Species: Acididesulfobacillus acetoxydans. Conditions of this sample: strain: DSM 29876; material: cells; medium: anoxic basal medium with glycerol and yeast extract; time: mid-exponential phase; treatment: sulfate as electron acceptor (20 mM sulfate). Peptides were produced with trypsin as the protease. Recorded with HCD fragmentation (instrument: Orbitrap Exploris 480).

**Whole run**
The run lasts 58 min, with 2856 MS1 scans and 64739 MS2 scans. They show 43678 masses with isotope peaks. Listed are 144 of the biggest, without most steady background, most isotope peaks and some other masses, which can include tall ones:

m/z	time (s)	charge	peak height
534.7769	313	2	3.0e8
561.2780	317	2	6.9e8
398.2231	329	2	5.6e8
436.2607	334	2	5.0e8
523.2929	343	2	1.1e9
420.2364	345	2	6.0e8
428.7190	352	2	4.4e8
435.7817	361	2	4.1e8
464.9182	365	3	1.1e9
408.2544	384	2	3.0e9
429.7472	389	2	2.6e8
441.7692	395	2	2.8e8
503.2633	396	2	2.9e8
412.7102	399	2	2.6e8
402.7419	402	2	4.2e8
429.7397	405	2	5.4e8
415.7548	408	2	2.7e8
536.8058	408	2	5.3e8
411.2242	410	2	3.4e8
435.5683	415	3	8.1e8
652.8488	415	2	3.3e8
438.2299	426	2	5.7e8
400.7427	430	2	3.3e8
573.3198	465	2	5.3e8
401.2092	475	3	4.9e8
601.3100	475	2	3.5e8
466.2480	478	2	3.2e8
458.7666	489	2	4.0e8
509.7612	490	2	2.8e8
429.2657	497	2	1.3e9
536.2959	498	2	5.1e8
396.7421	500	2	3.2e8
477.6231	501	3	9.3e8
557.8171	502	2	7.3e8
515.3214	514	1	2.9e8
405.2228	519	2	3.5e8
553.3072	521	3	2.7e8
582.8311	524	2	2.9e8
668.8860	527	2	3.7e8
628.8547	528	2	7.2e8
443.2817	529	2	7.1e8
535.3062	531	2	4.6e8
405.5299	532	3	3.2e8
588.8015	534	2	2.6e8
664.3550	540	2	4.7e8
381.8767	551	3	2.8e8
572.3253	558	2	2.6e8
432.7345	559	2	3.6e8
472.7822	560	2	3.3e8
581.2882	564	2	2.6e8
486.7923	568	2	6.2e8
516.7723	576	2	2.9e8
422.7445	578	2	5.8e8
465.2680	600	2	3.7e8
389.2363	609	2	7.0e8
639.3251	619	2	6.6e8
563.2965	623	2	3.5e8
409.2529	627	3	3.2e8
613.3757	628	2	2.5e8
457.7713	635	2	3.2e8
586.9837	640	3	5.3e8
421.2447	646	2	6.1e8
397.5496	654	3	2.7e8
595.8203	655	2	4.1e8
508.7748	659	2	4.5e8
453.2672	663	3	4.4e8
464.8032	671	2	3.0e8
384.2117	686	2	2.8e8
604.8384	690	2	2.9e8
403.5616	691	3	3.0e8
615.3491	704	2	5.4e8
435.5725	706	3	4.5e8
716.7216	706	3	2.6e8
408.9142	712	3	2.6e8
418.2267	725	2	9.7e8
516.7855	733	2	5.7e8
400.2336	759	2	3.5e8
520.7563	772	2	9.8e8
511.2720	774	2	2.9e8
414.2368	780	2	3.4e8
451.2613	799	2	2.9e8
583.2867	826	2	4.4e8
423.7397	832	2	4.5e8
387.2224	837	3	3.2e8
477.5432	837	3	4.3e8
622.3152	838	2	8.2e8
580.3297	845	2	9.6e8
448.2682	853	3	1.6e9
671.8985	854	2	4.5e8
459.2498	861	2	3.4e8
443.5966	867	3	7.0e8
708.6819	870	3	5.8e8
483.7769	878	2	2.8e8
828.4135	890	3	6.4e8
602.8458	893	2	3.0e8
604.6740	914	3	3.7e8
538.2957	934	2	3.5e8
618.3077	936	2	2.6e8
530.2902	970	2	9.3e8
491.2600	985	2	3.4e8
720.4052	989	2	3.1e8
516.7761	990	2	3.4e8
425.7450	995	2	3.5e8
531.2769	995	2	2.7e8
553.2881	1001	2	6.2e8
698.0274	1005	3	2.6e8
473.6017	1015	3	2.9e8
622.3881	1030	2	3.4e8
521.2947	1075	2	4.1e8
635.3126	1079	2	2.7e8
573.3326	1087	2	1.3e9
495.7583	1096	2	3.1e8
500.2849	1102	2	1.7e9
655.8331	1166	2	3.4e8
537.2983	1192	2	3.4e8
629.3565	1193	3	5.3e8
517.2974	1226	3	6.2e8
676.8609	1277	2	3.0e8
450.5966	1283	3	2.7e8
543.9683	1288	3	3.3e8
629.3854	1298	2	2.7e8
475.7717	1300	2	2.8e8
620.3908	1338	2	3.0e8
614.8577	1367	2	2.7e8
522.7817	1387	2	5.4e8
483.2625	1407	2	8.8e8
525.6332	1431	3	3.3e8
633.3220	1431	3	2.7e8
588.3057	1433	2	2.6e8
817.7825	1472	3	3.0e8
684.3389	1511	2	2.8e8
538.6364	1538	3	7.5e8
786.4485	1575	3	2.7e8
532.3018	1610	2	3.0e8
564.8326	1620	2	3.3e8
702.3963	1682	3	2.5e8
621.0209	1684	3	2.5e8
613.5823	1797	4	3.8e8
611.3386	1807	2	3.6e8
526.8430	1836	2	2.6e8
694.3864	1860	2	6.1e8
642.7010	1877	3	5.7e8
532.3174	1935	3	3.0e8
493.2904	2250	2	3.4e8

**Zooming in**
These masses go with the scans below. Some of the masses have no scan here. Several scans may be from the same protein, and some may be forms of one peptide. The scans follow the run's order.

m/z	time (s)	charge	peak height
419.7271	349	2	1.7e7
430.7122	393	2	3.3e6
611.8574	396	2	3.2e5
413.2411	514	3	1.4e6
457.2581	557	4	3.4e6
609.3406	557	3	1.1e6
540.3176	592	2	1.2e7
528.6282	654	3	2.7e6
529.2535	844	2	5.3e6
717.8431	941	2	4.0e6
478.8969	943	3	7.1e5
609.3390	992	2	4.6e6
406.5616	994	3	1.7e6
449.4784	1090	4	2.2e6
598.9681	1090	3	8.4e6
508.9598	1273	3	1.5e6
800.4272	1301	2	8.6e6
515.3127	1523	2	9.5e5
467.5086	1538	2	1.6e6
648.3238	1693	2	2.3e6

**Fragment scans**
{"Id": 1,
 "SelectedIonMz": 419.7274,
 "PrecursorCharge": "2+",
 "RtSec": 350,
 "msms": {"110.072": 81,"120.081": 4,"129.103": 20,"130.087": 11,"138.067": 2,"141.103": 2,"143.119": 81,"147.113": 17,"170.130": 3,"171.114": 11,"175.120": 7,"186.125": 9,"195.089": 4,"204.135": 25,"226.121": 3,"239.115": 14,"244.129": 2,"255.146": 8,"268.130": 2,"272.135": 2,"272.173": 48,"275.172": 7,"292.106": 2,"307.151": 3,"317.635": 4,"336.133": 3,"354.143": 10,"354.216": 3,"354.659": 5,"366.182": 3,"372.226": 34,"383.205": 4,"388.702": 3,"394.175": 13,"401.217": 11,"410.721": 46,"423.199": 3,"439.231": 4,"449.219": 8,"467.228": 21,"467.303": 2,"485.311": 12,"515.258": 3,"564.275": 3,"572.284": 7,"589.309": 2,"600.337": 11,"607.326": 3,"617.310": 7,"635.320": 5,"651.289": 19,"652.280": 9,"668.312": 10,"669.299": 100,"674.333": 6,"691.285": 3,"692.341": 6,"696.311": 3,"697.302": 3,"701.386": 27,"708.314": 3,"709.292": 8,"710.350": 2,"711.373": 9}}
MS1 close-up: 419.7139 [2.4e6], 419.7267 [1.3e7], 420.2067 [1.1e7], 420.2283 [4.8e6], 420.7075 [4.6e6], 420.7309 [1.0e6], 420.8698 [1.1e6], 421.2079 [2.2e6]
Matched peaks: 147.11 is y1 +K, 204.14 is y2 +G, 275.17 is y3 +A, 372.23 is y4 +P, 485.31 is y5 +L, 600.34 is y6 +D, 701.39 is y7 +T, 239.12 is b2 +HT, 354.14 is b3 +D, 467.23 is b4 +L, 564.28 is b5 +P, 635.32 is b6 +A, 692.34 is b7 +G, 129.10 is y1-H2O, 130.09 is y1-NH3, 186.13 is y2-H2O, 354.22 is y4-H2O, 336.13 is b3-H2O, 449.22 is b4-H2O, 617.31 is b6-H2O, 674.33 is b7-H2O, 439.23 is a4, 607.33 is a6, 410.72 is parent-H2O^2+, 226.12 is int PAG, 110.07 is imm(H)
Proposed peptide: HTDLPAGK
Certainty: 99%

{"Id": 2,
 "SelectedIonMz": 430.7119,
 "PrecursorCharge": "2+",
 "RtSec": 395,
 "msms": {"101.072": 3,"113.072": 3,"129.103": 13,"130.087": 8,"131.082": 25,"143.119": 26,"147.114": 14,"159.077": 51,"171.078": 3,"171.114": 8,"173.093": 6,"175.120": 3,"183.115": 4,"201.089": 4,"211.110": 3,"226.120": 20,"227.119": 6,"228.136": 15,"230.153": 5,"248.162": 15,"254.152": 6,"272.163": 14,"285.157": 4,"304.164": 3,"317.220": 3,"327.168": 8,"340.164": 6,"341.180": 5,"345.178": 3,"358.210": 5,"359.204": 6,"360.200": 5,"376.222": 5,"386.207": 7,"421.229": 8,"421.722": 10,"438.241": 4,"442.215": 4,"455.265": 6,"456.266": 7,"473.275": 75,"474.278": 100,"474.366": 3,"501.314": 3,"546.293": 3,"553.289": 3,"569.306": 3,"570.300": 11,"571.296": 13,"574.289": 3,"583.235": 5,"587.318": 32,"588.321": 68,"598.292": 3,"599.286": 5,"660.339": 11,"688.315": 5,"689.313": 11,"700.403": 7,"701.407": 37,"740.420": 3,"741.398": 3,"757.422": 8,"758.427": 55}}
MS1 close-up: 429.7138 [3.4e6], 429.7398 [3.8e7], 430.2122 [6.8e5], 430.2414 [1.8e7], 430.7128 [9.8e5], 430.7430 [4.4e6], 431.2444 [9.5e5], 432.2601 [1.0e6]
Matched peaks: 175.12 is y1 +R, 304.16 is y2 +E, 546.29 is y4 +EI, 660.34 is y5 +N, 201.09 is b2 +AE, 173.09 is a2
Proposed peptide: AENEIER
Certainty: 90%
Probably mixed in: TGLNPQTK, 2+, precursor 429.74. Ions: 147.11 is y1, 159.08 is b2, 248.16 is y2, 272.16 is b3, 376.22 is y3, 386.21 is b4, 473.28 is y4, 587.32 is y5, 700.40 is y6, 757.42 is y7

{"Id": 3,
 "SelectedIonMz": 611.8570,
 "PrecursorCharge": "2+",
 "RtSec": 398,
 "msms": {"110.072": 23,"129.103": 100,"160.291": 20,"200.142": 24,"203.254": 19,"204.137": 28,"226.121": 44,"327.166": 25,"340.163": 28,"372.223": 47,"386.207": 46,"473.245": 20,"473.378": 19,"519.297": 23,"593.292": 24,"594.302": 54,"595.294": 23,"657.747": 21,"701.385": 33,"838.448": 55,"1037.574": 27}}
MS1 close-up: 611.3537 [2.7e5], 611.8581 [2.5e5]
Matched peaks: 204.14 is y2 +GK, 372.22 is y4 +PA, 701.39 is y7 +TDL, 838.45 is y8 +H, 1037.57 is y10 +AK, 519.30 is y10^2+, 129.10 is y1-H2O, 226.12 is int PAG, 110.07 is imm(H)
Proposed peptide: ALAKHTDLPAGK as its M+1 isotope
Certainty: 90%

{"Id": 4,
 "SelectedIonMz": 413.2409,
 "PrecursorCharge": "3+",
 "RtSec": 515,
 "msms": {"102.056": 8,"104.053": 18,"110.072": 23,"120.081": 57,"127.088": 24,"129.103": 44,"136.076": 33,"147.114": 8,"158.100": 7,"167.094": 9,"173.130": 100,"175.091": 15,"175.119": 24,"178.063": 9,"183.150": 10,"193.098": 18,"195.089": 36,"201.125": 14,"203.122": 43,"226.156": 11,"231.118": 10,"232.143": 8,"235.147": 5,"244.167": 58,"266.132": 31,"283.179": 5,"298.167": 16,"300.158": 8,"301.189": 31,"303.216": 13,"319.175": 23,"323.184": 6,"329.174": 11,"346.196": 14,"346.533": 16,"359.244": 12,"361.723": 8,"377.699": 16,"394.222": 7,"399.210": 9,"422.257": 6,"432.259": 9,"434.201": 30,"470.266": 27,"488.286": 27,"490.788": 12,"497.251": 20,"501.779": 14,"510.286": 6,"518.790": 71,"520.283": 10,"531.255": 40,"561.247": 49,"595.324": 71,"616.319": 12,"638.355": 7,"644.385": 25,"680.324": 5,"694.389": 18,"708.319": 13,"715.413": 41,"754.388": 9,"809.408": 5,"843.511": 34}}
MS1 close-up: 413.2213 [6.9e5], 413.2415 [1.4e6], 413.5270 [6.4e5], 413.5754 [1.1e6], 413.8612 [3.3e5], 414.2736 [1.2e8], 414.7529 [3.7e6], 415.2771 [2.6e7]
Matched peaks: 175.12 is y1 +R, 359.24 is y3 +AL, 488.29 is y4 +E, 644.39 is y6 +GV, 715.41 is y7 +A, 843.51 is y8 +K, 422.26 is y8^2+, 490.79 is y9^2+ +H, 346.53 is y10^3+ +G, 201.13 is b2 +SL, 510.29 is y10-H2O^2+, 173.13 is a2, 300.16 is int VEA, 323.18 is int GHK, 394.22 is int GHKA, 102.06 is imm(E), 110.07 is imm(H)
Proposed peptide: SLGHKAGVEALR
Certainty: 99%
Probably mixed in: M[Oxidation]RAGEFPDGSR, 3+, precursor 413.53. Ions: 319.18 is y3, 434.20 is y4, 531.26 is y5, 561.25 is b5, 708.32 is b6

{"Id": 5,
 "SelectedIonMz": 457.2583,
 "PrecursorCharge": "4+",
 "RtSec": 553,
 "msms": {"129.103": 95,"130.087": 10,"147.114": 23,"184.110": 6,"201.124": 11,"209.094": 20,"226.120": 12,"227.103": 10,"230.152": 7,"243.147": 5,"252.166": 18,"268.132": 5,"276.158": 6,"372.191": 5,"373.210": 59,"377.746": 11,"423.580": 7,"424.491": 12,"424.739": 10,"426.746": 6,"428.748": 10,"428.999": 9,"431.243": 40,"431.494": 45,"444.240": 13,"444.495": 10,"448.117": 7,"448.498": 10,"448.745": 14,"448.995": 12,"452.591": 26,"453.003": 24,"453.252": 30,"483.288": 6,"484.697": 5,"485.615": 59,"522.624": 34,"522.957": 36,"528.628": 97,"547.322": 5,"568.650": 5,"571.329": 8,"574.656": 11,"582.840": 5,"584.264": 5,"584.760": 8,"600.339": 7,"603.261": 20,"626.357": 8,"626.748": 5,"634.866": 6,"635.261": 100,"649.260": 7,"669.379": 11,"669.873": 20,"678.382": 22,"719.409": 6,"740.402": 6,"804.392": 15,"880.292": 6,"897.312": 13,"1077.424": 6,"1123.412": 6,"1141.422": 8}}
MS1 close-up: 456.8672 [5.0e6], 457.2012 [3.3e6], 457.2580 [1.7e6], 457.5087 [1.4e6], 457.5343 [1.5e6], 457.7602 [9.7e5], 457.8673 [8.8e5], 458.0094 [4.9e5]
Matched peaks: 377.75 is y6^2+, 252.17 is y6^3+, 634.87 is y11^2+, 423.58 is y11^3+, 678.38 is y12^2+ +S, 452.59 is y12^3+, 485.62 is y13^3+ +V, 528.63 is y14^3+ +E, 571.33 is y15^3+ +K, 428.75 is y15^4+, 243.15 is b2 +NK, 372.19 is b3 +E, 426.75 is y7-NH3^2+, 483.29 is y8-NH3^2+, 547.32 is y9-NH3^2+, 582.84 is y10-NH3^2+, 626.36 is y11-NH3^2+, 669.38 is y12-H2O^2+, 669.87 is y12-NH3^2+, 719.41 is y13-NH3^2+, 226.12 is b2-NH3, 453.25 is b4-H2O, 453.00 is parent-NH3^4+, 429.00 is y15^4+ 13C
Proposed peptide: NKEVSSAQIDRGRIPR
Certainty: 90%

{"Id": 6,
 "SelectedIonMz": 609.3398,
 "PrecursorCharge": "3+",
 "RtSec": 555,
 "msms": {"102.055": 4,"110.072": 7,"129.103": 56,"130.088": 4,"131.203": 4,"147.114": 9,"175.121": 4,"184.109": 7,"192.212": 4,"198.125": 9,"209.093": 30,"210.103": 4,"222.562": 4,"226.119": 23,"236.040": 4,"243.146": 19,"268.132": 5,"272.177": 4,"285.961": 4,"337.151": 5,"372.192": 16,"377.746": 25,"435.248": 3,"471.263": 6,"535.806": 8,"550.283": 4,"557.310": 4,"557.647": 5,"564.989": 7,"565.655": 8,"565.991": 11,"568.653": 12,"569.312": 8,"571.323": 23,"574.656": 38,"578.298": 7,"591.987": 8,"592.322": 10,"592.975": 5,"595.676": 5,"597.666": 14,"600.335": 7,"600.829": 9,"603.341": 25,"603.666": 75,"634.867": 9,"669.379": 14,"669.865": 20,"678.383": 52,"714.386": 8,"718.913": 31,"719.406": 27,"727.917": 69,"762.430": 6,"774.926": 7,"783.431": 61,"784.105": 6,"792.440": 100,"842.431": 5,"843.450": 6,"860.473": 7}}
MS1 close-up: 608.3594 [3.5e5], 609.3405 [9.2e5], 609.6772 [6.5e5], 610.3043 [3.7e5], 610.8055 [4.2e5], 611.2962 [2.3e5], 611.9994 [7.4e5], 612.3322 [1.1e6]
The same neutral mass as scan 5, at another charge and at about the same time. The peaks in common include scan 5's b2, b3, y6^2+, y11^2+, y12^2+ and y15^3+.
Matched peaks: 175.12 is y1 +R, 272.18 is y2 +P, 377.75 is y6^2+, 634.87 is y11^2+, 678.38 is y12^2+ +S, 727.92 is y13^2+ +V, 792.44 is y14^2+ +E, 571.32 is y15^3+ +K, 243.15 is b2 +NK, 372.19 is b3 +E, 471.26 is b4 +V, 669.38 is y12-H2O^2+, 669.87 is y12-NH3^2+, 718.91 is y13-H2O^2+, 719.41 is y13-NH3^2+, 783.43 is y14-H2O^2+, 226.12 is b2-NH3, 603.34 is parent-H2O^3+, 603.67 is parent-NH3^3+, 102.06 is imm(E)
Proposed peptide: NKEVSSAQIDRGRIPR
Certainty: 90%

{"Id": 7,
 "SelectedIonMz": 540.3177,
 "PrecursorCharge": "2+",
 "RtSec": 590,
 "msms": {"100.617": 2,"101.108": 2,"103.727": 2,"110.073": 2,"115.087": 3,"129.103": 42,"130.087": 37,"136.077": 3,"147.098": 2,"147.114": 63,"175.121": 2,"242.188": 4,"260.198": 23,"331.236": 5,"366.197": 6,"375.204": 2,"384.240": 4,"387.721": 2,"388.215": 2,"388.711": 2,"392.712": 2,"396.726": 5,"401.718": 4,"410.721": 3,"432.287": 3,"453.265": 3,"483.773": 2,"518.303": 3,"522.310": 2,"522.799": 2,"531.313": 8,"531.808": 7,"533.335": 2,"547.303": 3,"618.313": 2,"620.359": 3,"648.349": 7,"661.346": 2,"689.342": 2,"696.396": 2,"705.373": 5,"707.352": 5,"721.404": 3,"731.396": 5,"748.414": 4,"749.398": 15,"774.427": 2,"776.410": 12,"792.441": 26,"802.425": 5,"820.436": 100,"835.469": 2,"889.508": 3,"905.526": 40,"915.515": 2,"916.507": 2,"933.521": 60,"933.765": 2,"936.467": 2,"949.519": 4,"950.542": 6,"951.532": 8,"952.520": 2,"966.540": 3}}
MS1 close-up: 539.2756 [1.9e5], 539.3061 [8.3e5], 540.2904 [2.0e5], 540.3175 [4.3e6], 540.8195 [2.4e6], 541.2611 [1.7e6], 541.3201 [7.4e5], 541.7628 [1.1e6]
Matched peaks: 147.11 is y1 +K, 260.20 is y2 +L, 331.24 is y3 +A, 432.29 is y4 +T, 533.34 is y5 +T, 696.40 is y6 +Y, 966.54 is y8 +NR, 483.77 is y8^2+, 384.24 is b3 +LNR, 547.30 is b4 +Y, 648.35 is b5 +T, 749.40 is b6 +T, 375.20 is b6^2+, 820.44 is b7 +A, 410.72 is b7^2+, 933.52 is b8 +L, 129.10 is y1-H2O, 130.09 is y1-NH3, 242.19 is y2-H2O, 835.47 is y7-NH3, 949.52 is y8-NH3, 731.40 is b6-H2O, 366.20 is b6-H2O^2+, 802.43 is b7-H2O, 401.72 is b7-H2O^2+, 915.52 is b8-H2O, 620.36 is a5, 721.40 is a6, 792.44 is a7, 905.53 is a8, 531.31 is parent-H2O^2+, 531.81 is parent-NH3^2+, 101.11 is imm(K), 136.08 is imm(Y)
Proposed peptide: LNRYTTALK
Certainty: 99%

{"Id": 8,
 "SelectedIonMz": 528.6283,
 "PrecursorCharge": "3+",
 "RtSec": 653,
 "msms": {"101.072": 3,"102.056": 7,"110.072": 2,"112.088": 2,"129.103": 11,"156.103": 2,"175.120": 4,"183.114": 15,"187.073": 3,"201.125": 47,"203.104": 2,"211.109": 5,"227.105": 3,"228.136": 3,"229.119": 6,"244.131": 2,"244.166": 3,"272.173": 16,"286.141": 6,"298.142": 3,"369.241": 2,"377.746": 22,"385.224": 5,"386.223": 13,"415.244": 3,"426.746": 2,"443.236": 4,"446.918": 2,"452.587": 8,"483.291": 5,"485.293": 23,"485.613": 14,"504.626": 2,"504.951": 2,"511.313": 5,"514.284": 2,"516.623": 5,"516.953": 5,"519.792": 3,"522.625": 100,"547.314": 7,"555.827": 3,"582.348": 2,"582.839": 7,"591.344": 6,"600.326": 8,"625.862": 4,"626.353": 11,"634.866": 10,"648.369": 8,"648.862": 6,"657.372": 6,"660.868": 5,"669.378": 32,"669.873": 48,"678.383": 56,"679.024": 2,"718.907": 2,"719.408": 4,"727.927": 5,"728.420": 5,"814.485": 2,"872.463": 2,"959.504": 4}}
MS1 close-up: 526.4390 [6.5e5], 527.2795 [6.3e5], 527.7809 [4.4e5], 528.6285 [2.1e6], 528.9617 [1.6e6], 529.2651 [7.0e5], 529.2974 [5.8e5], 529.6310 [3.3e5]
Compared with scan 6, the neutral mass is about 242.13 Da lighter. Shared peaks include scan 6's y1, y2, y6^2+, y11^2+ and y12^2+.
Matched peaks: 175.12 is y1 +R, 272.17 is y2 +P, 377.75 is y6^2+, 555.83 is y9^2+ +QID, 591.34 is y10^2+ +A, 634.87 is y11^2+ +S, 678.38 is y12^2+ +S, 452.59 is y12^3+, 485.61 is y13^3+ +V, 229.12 is b2 +EV, 426.75 is y7-NH3^2+, 483.29 is y8-NH3^2+, 547.31 is y9-NH3^2+, 582.35 is y10-H2O^2+, 582.84 is y10-NH3^2+, 625.86 is y11-H2O^2+, 626.35 is y11-NH3^2+, 669.38 is y12-H2O^2+, 669.87 is y12-NH3^2+, 718.91 is y13-H2O^2+, 719.41 is y13-NH3^2+, 211.11 is b2-H2O, 298.14 is b3-H2O, 102.06 is a1, 201.13 is a2, 522.63 is parent-H2O^3+, 385.22 is int IDR, 101.07 is imm(Q), 112.09 is imm(R-NH3)
Proposed peptide: EVSSAQIDRGRIPR
Certainty: 99%

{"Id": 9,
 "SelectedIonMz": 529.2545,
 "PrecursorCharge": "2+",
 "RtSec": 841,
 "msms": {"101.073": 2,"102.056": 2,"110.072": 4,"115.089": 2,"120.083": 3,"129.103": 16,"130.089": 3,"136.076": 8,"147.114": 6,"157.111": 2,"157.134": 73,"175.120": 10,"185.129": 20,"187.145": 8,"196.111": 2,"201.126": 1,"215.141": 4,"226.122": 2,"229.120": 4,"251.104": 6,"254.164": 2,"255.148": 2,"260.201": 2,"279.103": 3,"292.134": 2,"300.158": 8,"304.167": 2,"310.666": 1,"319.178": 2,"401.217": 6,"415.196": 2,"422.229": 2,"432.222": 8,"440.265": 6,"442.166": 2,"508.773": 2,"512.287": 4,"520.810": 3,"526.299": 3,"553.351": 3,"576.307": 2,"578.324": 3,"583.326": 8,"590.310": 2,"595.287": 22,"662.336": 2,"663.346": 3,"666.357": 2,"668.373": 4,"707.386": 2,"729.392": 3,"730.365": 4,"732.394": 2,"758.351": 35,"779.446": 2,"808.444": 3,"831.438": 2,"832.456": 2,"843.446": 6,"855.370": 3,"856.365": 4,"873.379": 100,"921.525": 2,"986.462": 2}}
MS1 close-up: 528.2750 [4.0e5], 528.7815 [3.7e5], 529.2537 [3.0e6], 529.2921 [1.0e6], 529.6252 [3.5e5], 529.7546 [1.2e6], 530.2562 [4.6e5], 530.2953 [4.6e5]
Matched peaks: 175.12 is y1 +R, 304.17 is y2 +E, 432.22 is y3 +Q, 595.29 is y4 +Y, 758.35 is y5 +Y, 873.38 is y6 +D, 986.46 is y7 +I, 185.13 is b2 +AI, 300.16 is b3 +D, 157.11 is y1-H2O, 415.20 is y3-NH3, 855.37 is y6-H2O, 157.13 is a2, 201.13 is int ID-CO, 229.12 is int ID, 442.17 is int DYY, 101.07 is imm(Q), 102.06 is imm(E), 136.08 is imm(Y)
Proposed peptide: AIDYYQER
Certainty: 99%

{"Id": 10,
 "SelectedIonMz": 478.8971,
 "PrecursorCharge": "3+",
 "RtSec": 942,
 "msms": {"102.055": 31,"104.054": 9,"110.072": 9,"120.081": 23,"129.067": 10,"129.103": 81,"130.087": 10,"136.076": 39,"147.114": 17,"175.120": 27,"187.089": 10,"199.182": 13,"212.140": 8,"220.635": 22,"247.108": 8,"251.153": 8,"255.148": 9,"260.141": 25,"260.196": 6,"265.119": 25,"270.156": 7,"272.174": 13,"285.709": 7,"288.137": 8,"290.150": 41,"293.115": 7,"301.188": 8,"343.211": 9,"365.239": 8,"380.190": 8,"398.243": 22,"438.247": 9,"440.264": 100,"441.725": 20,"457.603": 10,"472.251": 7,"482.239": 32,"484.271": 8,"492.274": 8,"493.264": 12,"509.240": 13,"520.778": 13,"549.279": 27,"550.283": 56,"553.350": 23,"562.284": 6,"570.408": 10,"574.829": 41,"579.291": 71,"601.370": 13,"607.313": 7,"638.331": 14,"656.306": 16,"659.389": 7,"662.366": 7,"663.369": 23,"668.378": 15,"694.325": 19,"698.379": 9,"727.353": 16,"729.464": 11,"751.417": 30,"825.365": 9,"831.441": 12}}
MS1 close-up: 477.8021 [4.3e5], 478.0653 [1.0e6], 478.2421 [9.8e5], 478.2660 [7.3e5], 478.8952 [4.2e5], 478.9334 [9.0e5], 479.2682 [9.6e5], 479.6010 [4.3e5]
Matched peaks: 175.12 is y1 +R, 482.24 is y4 +GSY, 579.29 is y5 +P, 290.15 is y5^2+, 251.15 is b2 +IH, 380.19 is b3 +E, 509.24 is b4 +E, 656.31 is b5 +F, 727.35 is b6 +A, 102.06 is imm(E), 110.07 is imm(H), 120.08 is imm(F), 136.08 is imm(Y)
Proposed peptide: IHEEFAEPGSYR
Certainty: 99%
Probably mixed in: M[Oxidation]KISKYDLPAPR, 3+, precursor 478.93. Ions: 272.17 is y2, 343.21 is y3, 440.26 is y4, 553.35 is y5, 668.38 is y6, 831.44 is y7

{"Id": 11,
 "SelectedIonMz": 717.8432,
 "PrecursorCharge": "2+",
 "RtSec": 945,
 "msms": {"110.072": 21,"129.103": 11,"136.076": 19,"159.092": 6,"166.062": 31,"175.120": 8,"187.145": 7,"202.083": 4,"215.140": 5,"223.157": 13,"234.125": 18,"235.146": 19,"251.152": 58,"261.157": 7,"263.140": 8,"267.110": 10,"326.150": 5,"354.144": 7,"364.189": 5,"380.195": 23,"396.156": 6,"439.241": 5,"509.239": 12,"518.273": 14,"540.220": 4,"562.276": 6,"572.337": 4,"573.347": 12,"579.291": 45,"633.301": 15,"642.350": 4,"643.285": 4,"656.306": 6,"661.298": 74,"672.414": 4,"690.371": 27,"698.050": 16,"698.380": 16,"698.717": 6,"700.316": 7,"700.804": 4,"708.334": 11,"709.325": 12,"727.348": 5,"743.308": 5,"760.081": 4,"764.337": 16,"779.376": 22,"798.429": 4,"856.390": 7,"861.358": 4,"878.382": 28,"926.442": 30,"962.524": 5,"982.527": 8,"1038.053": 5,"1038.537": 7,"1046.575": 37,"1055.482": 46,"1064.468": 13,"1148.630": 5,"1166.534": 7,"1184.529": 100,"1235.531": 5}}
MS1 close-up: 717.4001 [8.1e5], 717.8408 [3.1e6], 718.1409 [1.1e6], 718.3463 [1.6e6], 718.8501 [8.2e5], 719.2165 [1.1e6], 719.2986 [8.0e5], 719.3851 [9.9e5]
The same neutral mass as scan 10, at another charge and at about the same time. Shared peaks include that scan's b2, b3, b4, b5, b6, y1 and y5.
Matched peaks: 175.12 is y1 +R, 579.29 is y5, 708.33 is y6 +E, 779.38 is y7 +A, 926.44 is y8 +F, 1055.48 is y9 +E, 1184.53 is y10 +E, 661.30 is y11^2+ +H, 251.15 is b2 +IH, 380.20 is b3 +E, 509.24 is b4 +E, 656.31 is b5 +F, 727.35 is b6 +A, 856.39 is b7 +E, 223.16 is a2, 709.33 is parent-NH3^2+, 267.11 is int HE, 396.16 is int HEE, 110.07 is imm(H), 136.08 is imm(Y)
Proposed peptide: IHEEFAEPGSYR
Certainty: 99%

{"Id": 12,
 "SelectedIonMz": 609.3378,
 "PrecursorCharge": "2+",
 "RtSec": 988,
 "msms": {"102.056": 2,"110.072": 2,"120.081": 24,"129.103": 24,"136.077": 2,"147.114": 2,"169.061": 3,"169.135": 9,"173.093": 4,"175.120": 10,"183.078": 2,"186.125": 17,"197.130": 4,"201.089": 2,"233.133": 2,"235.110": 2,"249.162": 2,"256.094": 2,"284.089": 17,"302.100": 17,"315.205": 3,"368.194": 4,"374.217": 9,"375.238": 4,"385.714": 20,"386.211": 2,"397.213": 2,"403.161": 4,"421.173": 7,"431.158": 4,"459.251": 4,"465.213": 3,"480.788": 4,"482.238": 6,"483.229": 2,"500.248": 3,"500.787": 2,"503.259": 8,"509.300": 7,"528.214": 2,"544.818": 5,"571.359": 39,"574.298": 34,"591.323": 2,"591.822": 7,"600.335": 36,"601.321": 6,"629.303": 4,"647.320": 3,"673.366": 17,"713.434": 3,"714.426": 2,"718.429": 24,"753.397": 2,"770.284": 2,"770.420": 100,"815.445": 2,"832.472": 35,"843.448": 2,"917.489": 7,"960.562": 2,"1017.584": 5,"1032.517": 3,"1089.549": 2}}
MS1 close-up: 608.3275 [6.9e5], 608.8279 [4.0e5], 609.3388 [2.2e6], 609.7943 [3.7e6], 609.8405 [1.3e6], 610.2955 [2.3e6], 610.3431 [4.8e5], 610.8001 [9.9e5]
Matched peaks: 175.12 is y1 +R, 375.24 is y3 +SL, 571.36 is y5 +PV, 718.43 is y6 +F, 832.47 is y7 +N, 960.56 is y8 +K, 480.79 is y8^2+, 1017.58 is y9 +G, 509.30 is y9^2+, 544.82 is y10^2+ +A, 201.09 is b2 +EA, 500.25 is b5 +GKN, 647.32 is b6 +F, 843.45 is b8 +PV, 815.45 is y7-NH3, 500.79 is y9-NH3^2+, 183.08 is b2-H2O, 368.19 is b4-H2O, 482.24 is b5-H2O, 629.30 is b6-H2O, 102.06 is a1, 173.09 is a2, 600.34 is parent-H2O^2+, 120.08 is imm(F)
Proposed peptide: EAGKNFPVSLR
Certainty: 99%
Probably mixed in: EGDFPVAEGAAR, 2+, precursor 609.79. Ions: 302.10 is b3, 374.22 is y4, 503.26 is y5, 574.30 is y6, 673.37 is y7, 770.42 is y8, 917.49 is y9, 1032.52 is y10

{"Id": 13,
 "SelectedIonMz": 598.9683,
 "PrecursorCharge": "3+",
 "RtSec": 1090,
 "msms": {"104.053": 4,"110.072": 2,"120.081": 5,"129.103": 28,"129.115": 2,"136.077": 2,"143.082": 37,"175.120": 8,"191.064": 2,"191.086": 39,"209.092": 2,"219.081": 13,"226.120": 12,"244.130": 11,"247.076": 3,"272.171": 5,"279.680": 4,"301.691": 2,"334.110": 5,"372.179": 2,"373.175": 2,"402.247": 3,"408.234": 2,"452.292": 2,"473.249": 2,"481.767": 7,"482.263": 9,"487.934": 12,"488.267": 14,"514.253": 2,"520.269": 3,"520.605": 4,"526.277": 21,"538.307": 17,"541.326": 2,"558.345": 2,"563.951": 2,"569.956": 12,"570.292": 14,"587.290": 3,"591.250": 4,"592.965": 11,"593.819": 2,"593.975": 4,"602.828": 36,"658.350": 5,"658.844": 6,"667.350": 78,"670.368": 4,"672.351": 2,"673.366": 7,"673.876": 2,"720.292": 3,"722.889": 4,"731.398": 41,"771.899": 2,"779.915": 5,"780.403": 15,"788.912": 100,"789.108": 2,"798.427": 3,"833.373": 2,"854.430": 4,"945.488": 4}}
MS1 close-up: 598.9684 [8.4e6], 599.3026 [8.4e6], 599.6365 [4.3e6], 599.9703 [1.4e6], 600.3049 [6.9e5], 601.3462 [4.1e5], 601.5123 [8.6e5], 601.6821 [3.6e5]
Matched peaks: 175.12 is y1 +R, 402.25 is y3 +LN, 558.35 is y4 +R, 279.68 is y4^2+, 408.23 is y6^2+ +QE, 481.77 is y7^2+ +F, 538.31 is y8^2+ +L, 602.83 is y9^2+ +E, 667.35 is y10^2+ +E, 731.40 is y11^2+ +K, 487.93 is y11^3+, 788.91 is y12^2+ +D, 526.28 is y12^3+, 854.43 is y13^2+ +M, 569.96 is y13^3+, 219.08 is b2 +SM, 334.11 is b3 +D, 591.25 is b5 +KE, 720.29 is b6 +E, 833.37 is b7 +L, 541.33 is y4-NH3, 670.37 is y5-NH3, 798.43 is y6-NH3, 945.49 is y7-NH3, 473.25 is y7-NH3^2+, 593.82 is y9-H2O^2+, 658.35 is y10-H2O^2+, 658.84 is y10-NH3^2+, 722.89 is y11-NH3^2+, 779.92 is y12-H2O^2+, 780.40 is y12-NH3^2+, 191.09 is a2, 592.97 is parent-H2O^3+, 244.13 is int DK, 247.08 is int MD, 372.18 is int EEL, 373.18 is int DKE, 104.05 is imm(M), 120.08 is imm(F), 129.12 is imm(R), 488.27 is y11^3+ 13C, 570.29 is y13^3+ 13C
Proposed peptide: SMDKEELFQERLNR
Certainty: 99%

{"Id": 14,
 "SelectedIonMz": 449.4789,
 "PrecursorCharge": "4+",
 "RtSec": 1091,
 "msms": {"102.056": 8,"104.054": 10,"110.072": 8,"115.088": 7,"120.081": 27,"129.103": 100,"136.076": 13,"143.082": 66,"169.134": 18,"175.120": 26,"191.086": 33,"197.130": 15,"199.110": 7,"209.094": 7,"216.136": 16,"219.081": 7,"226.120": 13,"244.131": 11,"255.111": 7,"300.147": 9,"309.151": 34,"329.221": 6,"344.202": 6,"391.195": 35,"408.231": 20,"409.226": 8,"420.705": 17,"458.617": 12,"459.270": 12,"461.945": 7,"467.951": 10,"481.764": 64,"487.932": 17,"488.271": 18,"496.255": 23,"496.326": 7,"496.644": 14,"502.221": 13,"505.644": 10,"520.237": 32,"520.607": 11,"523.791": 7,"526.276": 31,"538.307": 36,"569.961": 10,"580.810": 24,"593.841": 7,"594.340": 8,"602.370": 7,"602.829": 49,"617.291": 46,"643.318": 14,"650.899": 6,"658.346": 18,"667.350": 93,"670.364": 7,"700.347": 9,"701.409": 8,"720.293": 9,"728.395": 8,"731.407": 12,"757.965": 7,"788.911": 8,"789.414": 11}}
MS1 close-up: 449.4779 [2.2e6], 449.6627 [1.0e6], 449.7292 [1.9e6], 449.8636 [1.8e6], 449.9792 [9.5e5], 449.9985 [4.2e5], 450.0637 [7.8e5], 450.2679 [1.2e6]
The same neutral mass as scan 13, in a different charge state and at about the same time. Recurring here: scan 13's y7^2+, y8^2+, y9^2+, y10^2+, y11^3+, y12^2+, y12^3+ and y13^3+.
Matched peaks: 175.12 is y1 +R, 344.20 is y5^2+, 408.23 is y6^2+ +Q, 481.76 is y7^2+ +F, 538.31 is y8^2+ +L, 602.83 is y9^2+ +E, 667.35 is y10^2+ +E, 487.93 is y11^3+ +K, 788.91 is y12^2+ +D, 526.28 is y12^3+, 569.96 is y13^3+ +M, 219.08 is b2 +SM, 720.29 is b6, 670.36 is y5-NH3, 658.35 is y10-H2O^2+, 191.09 is a2, 502.22 is int DKEE, 102.06 is imm(E), 104.05 is imm(M), 120.08 is imm(F), 488.27 is y11^3+ 13C, 789.41 is y12^2+ 13C
Proposed peptide: SMDKEELFQERLNR
Certainty: 99%

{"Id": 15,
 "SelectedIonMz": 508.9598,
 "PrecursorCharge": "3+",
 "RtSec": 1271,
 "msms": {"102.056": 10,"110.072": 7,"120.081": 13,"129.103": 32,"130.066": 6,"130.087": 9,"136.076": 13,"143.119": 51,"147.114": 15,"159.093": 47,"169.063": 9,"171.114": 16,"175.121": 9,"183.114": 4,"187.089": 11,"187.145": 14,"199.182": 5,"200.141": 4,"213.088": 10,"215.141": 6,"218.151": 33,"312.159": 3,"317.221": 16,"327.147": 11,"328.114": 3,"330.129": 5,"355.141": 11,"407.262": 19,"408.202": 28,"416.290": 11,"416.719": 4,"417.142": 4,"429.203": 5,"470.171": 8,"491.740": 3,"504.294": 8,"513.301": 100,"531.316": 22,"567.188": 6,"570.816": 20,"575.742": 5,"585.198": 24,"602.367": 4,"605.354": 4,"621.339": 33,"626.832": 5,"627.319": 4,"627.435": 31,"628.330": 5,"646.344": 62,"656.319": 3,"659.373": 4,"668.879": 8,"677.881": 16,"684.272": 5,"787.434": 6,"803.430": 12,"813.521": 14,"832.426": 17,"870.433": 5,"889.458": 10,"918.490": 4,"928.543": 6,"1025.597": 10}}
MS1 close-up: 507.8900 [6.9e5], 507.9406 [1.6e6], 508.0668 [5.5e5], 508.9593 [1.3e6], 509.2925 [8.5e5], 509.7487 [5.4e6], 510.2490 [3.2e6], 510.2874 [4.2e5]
Matched peaks: 175.12 is y1 +R, 627.44 is y5, 813.52 is y6 +W, 407.26 is y6^2+, 928.54 is y7 +D, 1025.60 is y8 +P, 513.30 is y8^2+, 570.82 is y9^2+ +D, 621.34 is y10^2+ +T, 677.88 is y11^2+ +L, 171.11 is b2 +GL, 504.29 is y8-H2O^2+, 668.88 is y11-H2O^2+, 143.12 is a2, 187.15 is int LT-CO, 213.09 is int DP, 215.14 is int LT, 328.11 is int DPD, 159.09 is imm(W)
Proposed peptide: GLLTDPDWPKKVR
Certainty: 99%

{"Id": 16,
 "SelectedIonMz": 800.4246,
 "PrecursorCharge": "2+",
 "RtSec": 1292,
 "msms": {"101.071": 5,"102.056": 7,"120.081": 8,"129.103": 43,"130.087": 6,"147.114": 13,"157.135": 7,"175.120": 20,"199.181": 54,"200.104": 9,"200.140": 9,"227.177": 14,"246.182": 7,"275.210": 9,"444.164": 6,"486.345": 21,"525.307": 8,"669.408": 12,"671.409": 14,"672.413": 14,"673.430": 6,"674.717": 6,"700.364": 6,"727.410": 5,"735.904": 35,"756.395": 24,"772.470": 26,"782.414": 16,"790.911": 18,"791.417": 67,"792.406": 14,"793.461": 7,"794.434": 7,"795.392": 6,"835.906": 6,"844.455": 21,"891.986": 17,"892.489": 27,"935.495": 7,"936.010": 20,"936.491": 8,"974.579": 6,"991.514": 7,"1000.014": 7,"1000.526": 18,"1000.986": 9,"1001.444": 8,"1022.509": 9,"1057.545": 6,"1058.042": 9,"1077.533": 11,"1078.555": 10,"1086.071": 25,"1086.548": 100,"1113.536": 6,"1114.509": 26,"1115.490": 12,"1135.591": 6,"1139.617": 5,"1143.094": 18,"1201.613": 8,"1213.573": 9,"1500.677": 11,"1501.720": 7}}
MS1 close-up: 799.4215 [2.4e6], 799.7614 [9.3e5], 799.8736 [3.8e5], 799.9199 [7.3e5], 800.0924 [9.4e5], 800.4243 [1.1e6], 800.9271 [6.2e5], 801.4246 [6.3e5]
Matched peaks: 175.12 is y1 +R, 486.35 is y4 +VVI, 844.46 is y7 +END, 1201.61 is y10 +ELD, 735.90 is y12^2+ +LR, 756.40 is b6, 1114.51 is b9 +END, 1213.57 is b10 +V, 102.06 is a1, 791.42 is parent-H2O^2+
Proposed peptide: ELRELDENDVVIR
Certainty: 99%

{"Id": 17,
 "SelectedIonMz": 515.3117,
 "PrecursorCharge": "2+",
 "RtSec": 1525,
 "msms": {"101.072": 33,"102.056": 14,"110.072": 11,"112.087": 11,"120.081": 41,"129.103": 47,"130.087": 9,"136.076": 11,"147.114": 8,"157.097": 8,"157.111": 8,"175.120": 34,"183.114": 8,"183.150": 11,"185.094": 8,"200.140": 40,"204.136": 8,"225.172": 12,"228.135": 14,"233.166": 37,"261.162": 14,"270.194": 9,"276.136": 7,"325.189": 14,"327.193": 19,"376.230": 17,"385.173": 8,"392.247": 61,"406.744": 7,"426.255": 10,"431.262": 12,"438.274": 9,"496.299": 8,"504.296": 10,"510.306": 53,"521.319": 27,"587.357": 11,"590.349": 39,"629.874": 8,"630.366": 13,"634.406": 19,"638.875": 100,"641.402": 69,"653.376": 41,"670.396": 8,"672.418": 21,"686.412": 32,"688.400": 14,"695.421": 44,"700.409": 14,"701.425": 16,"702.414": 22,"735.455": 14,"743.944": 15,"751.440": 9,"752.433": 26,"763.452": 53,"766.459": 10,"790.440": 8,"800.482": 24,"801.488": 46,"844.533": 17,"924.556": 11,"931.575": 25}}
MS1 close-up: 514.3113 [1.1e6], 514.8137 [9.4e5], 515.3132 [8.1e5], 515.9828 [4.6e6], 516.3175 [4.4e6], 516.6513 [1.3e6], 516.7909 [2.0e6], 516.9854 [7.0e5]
Matched peaks: 147.11 is y1 +K, 204.14 is y2 +G, 431.26 is y4 +NI, 641.40 is y6 +PI, 261.16 is b2 +LF, 129.10 is y1-H2O, 130.09 is y1-NH3, 752.43 is y7-NH3, 233.17 is a2, 101.07 is imm(Q), 120.08 is imm(F)
Proposed peptide: LFQPINIGK
Certainty: 99%

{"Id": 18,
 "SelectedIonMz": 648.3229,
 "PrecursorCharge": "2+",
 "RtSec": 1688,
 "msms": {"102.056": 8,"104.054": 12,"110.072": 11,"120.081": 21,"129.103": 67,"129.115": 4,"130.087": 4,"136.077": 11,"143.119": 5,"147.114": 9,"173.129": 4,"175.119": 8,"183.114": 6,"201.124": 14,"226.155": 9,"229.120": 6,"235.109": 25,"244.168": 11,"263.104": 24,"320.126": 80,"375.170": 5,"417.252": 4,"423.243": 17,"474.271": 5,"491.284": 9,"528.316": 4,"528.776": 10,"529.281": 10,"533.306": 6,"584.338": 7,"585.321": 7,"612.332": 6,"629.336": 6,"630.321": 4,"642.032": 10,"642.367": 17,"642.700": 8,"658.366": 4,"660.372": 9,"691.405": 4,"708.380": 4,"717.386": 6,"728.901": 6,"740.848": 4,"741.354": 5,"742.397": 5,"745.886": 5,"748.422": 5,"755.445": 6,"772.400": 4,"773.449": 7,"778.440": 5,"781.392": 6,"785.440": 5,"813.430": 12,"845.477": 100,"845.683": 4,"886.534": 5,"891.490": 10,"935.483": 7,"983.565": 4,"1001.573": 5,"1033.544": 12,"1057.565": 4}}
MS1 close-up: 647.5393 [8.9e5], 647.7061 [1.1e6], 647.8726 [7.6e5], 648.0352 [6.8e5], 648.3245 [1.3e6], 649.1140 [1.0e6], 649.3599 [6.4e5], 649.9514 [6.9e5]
Matched peaks: 147.11 is y1 +K, 491.28 is y5, 691.41 is y7 +SI, 748.42 is y8 +G, 845.48 is y9 +P, 423.24 is y9^2+, 1033.54 is y11 +GM, 263.10 is b2 +DF, 320.13 is b3 +G, 129.10 is y1-H2O, 130.09 is y1-NH3, 235.11 is a2, 173.13 is int SI-CO, 183.11 is int SI-H2O, 201.12 is int SI, 104.05 is imm(M), 120.08 is imm(F)
Proposed peptide: DFGMPGSISGISK
Certainty: 99%

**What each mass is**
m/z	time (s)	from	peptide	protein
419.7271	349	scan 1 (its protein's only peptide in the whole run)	HTDLPAGK	hslV (rests on one peptide)
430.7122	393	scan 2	AENEIER	NADH oxidase (A0A8S0VW01)
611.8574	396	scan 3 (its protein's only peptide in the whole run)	ALAKHTDLPAGK as its M+1 isotope	hslV (rests on one peptide)
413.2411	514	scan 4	SLGHKAGVEALR	Isoprenyl transferase (A0A8S0X6I5)
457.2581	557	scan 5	NKEVSSAQIDRGRIPR	Isoprenyl transferase (A0A8S0X6I5)
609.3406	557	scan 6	NKEVSSAQIDRGRIPR	Isoprenyl transferase (A0A8S0X6I5)
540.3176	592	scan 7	LNRYTTALK	Uroporphyrinogen decarboxylase (A0A8S0XW31)
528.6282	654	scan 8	EVSSAQIDRGRIPR	Isoprenyl transferase (A0A8S0X6I5)
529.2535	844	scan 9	AIDYYQER	NADH oxidase (A0A8S0VW01)
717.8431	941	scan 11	IHEEFAEPGSYR	Uroporphyrinogen decarboxylase (A0A8S0XW31)
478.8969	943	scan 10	IHEEFAEPGSYR	Uroporphyrinogen decarboxylase (A0A8S0XW31)
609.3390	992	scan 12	EAGKNFPVSLR	NADH oxidase (A0A8S0VW01)
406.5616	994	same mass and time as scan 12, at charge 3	EAGKNFPVSLR	NADH oxidase (A0A8S0VW01)
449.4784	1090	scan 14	SMDKEELFQERLNR	Uroporphyrinogen decarboxylase (A0A8S0XW31)
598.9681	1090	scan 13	SMDKEELFQERLNR	Uroporphyrinogen decarboxylase (A0A8S0XW31)
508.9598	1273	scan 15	GLLTDPDWPKKVR	NADH oxidase (A0A8S0VW01)
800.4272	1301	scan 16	ELRELDENDVVIR	Isoprenyl transferase (A0A8S0X6I5)
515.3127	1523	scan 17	LFQPINIGK	NADH oxidase (A0A8S0VW01)
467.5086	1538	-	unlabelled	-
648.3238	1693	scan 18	DFGMPGSISGISK	Uroporphyrinogen decarboxylase (A0A8S0XW31)

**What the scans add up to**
- Scans 1 and 3: 2 peptides of ATP-dependent protease subunit HslV (hslV, A0A8S0W4P7). These scans cover residues 140-151 of its 176 residues.
- Scans 2, 9, 12, 15 and 17: 5 peptides of NADH oxidase (DEACI_0915, A0A8S0VW01). These scans cover residues 4-12, 40-47, 62-68, 216-226 and 339-351 of its 665 residues.
- Scans 4, 5, 6, 8 and 16: 4 peptides of Isoprenyl transferase (DEACI_1765, A0A8S0X6I5). These scans cover residues 9-24, 45-56 and 101-113 of its 254 residues.
- Scans 7, 10, 11, 13, 14 and 18: 4 peptides of Uroporphyrinogen decarboxylase (DEACI_1430, A0A8S0XW31). These scans cover residues 2-21, 137-148 and 177-189 of its 391 residues.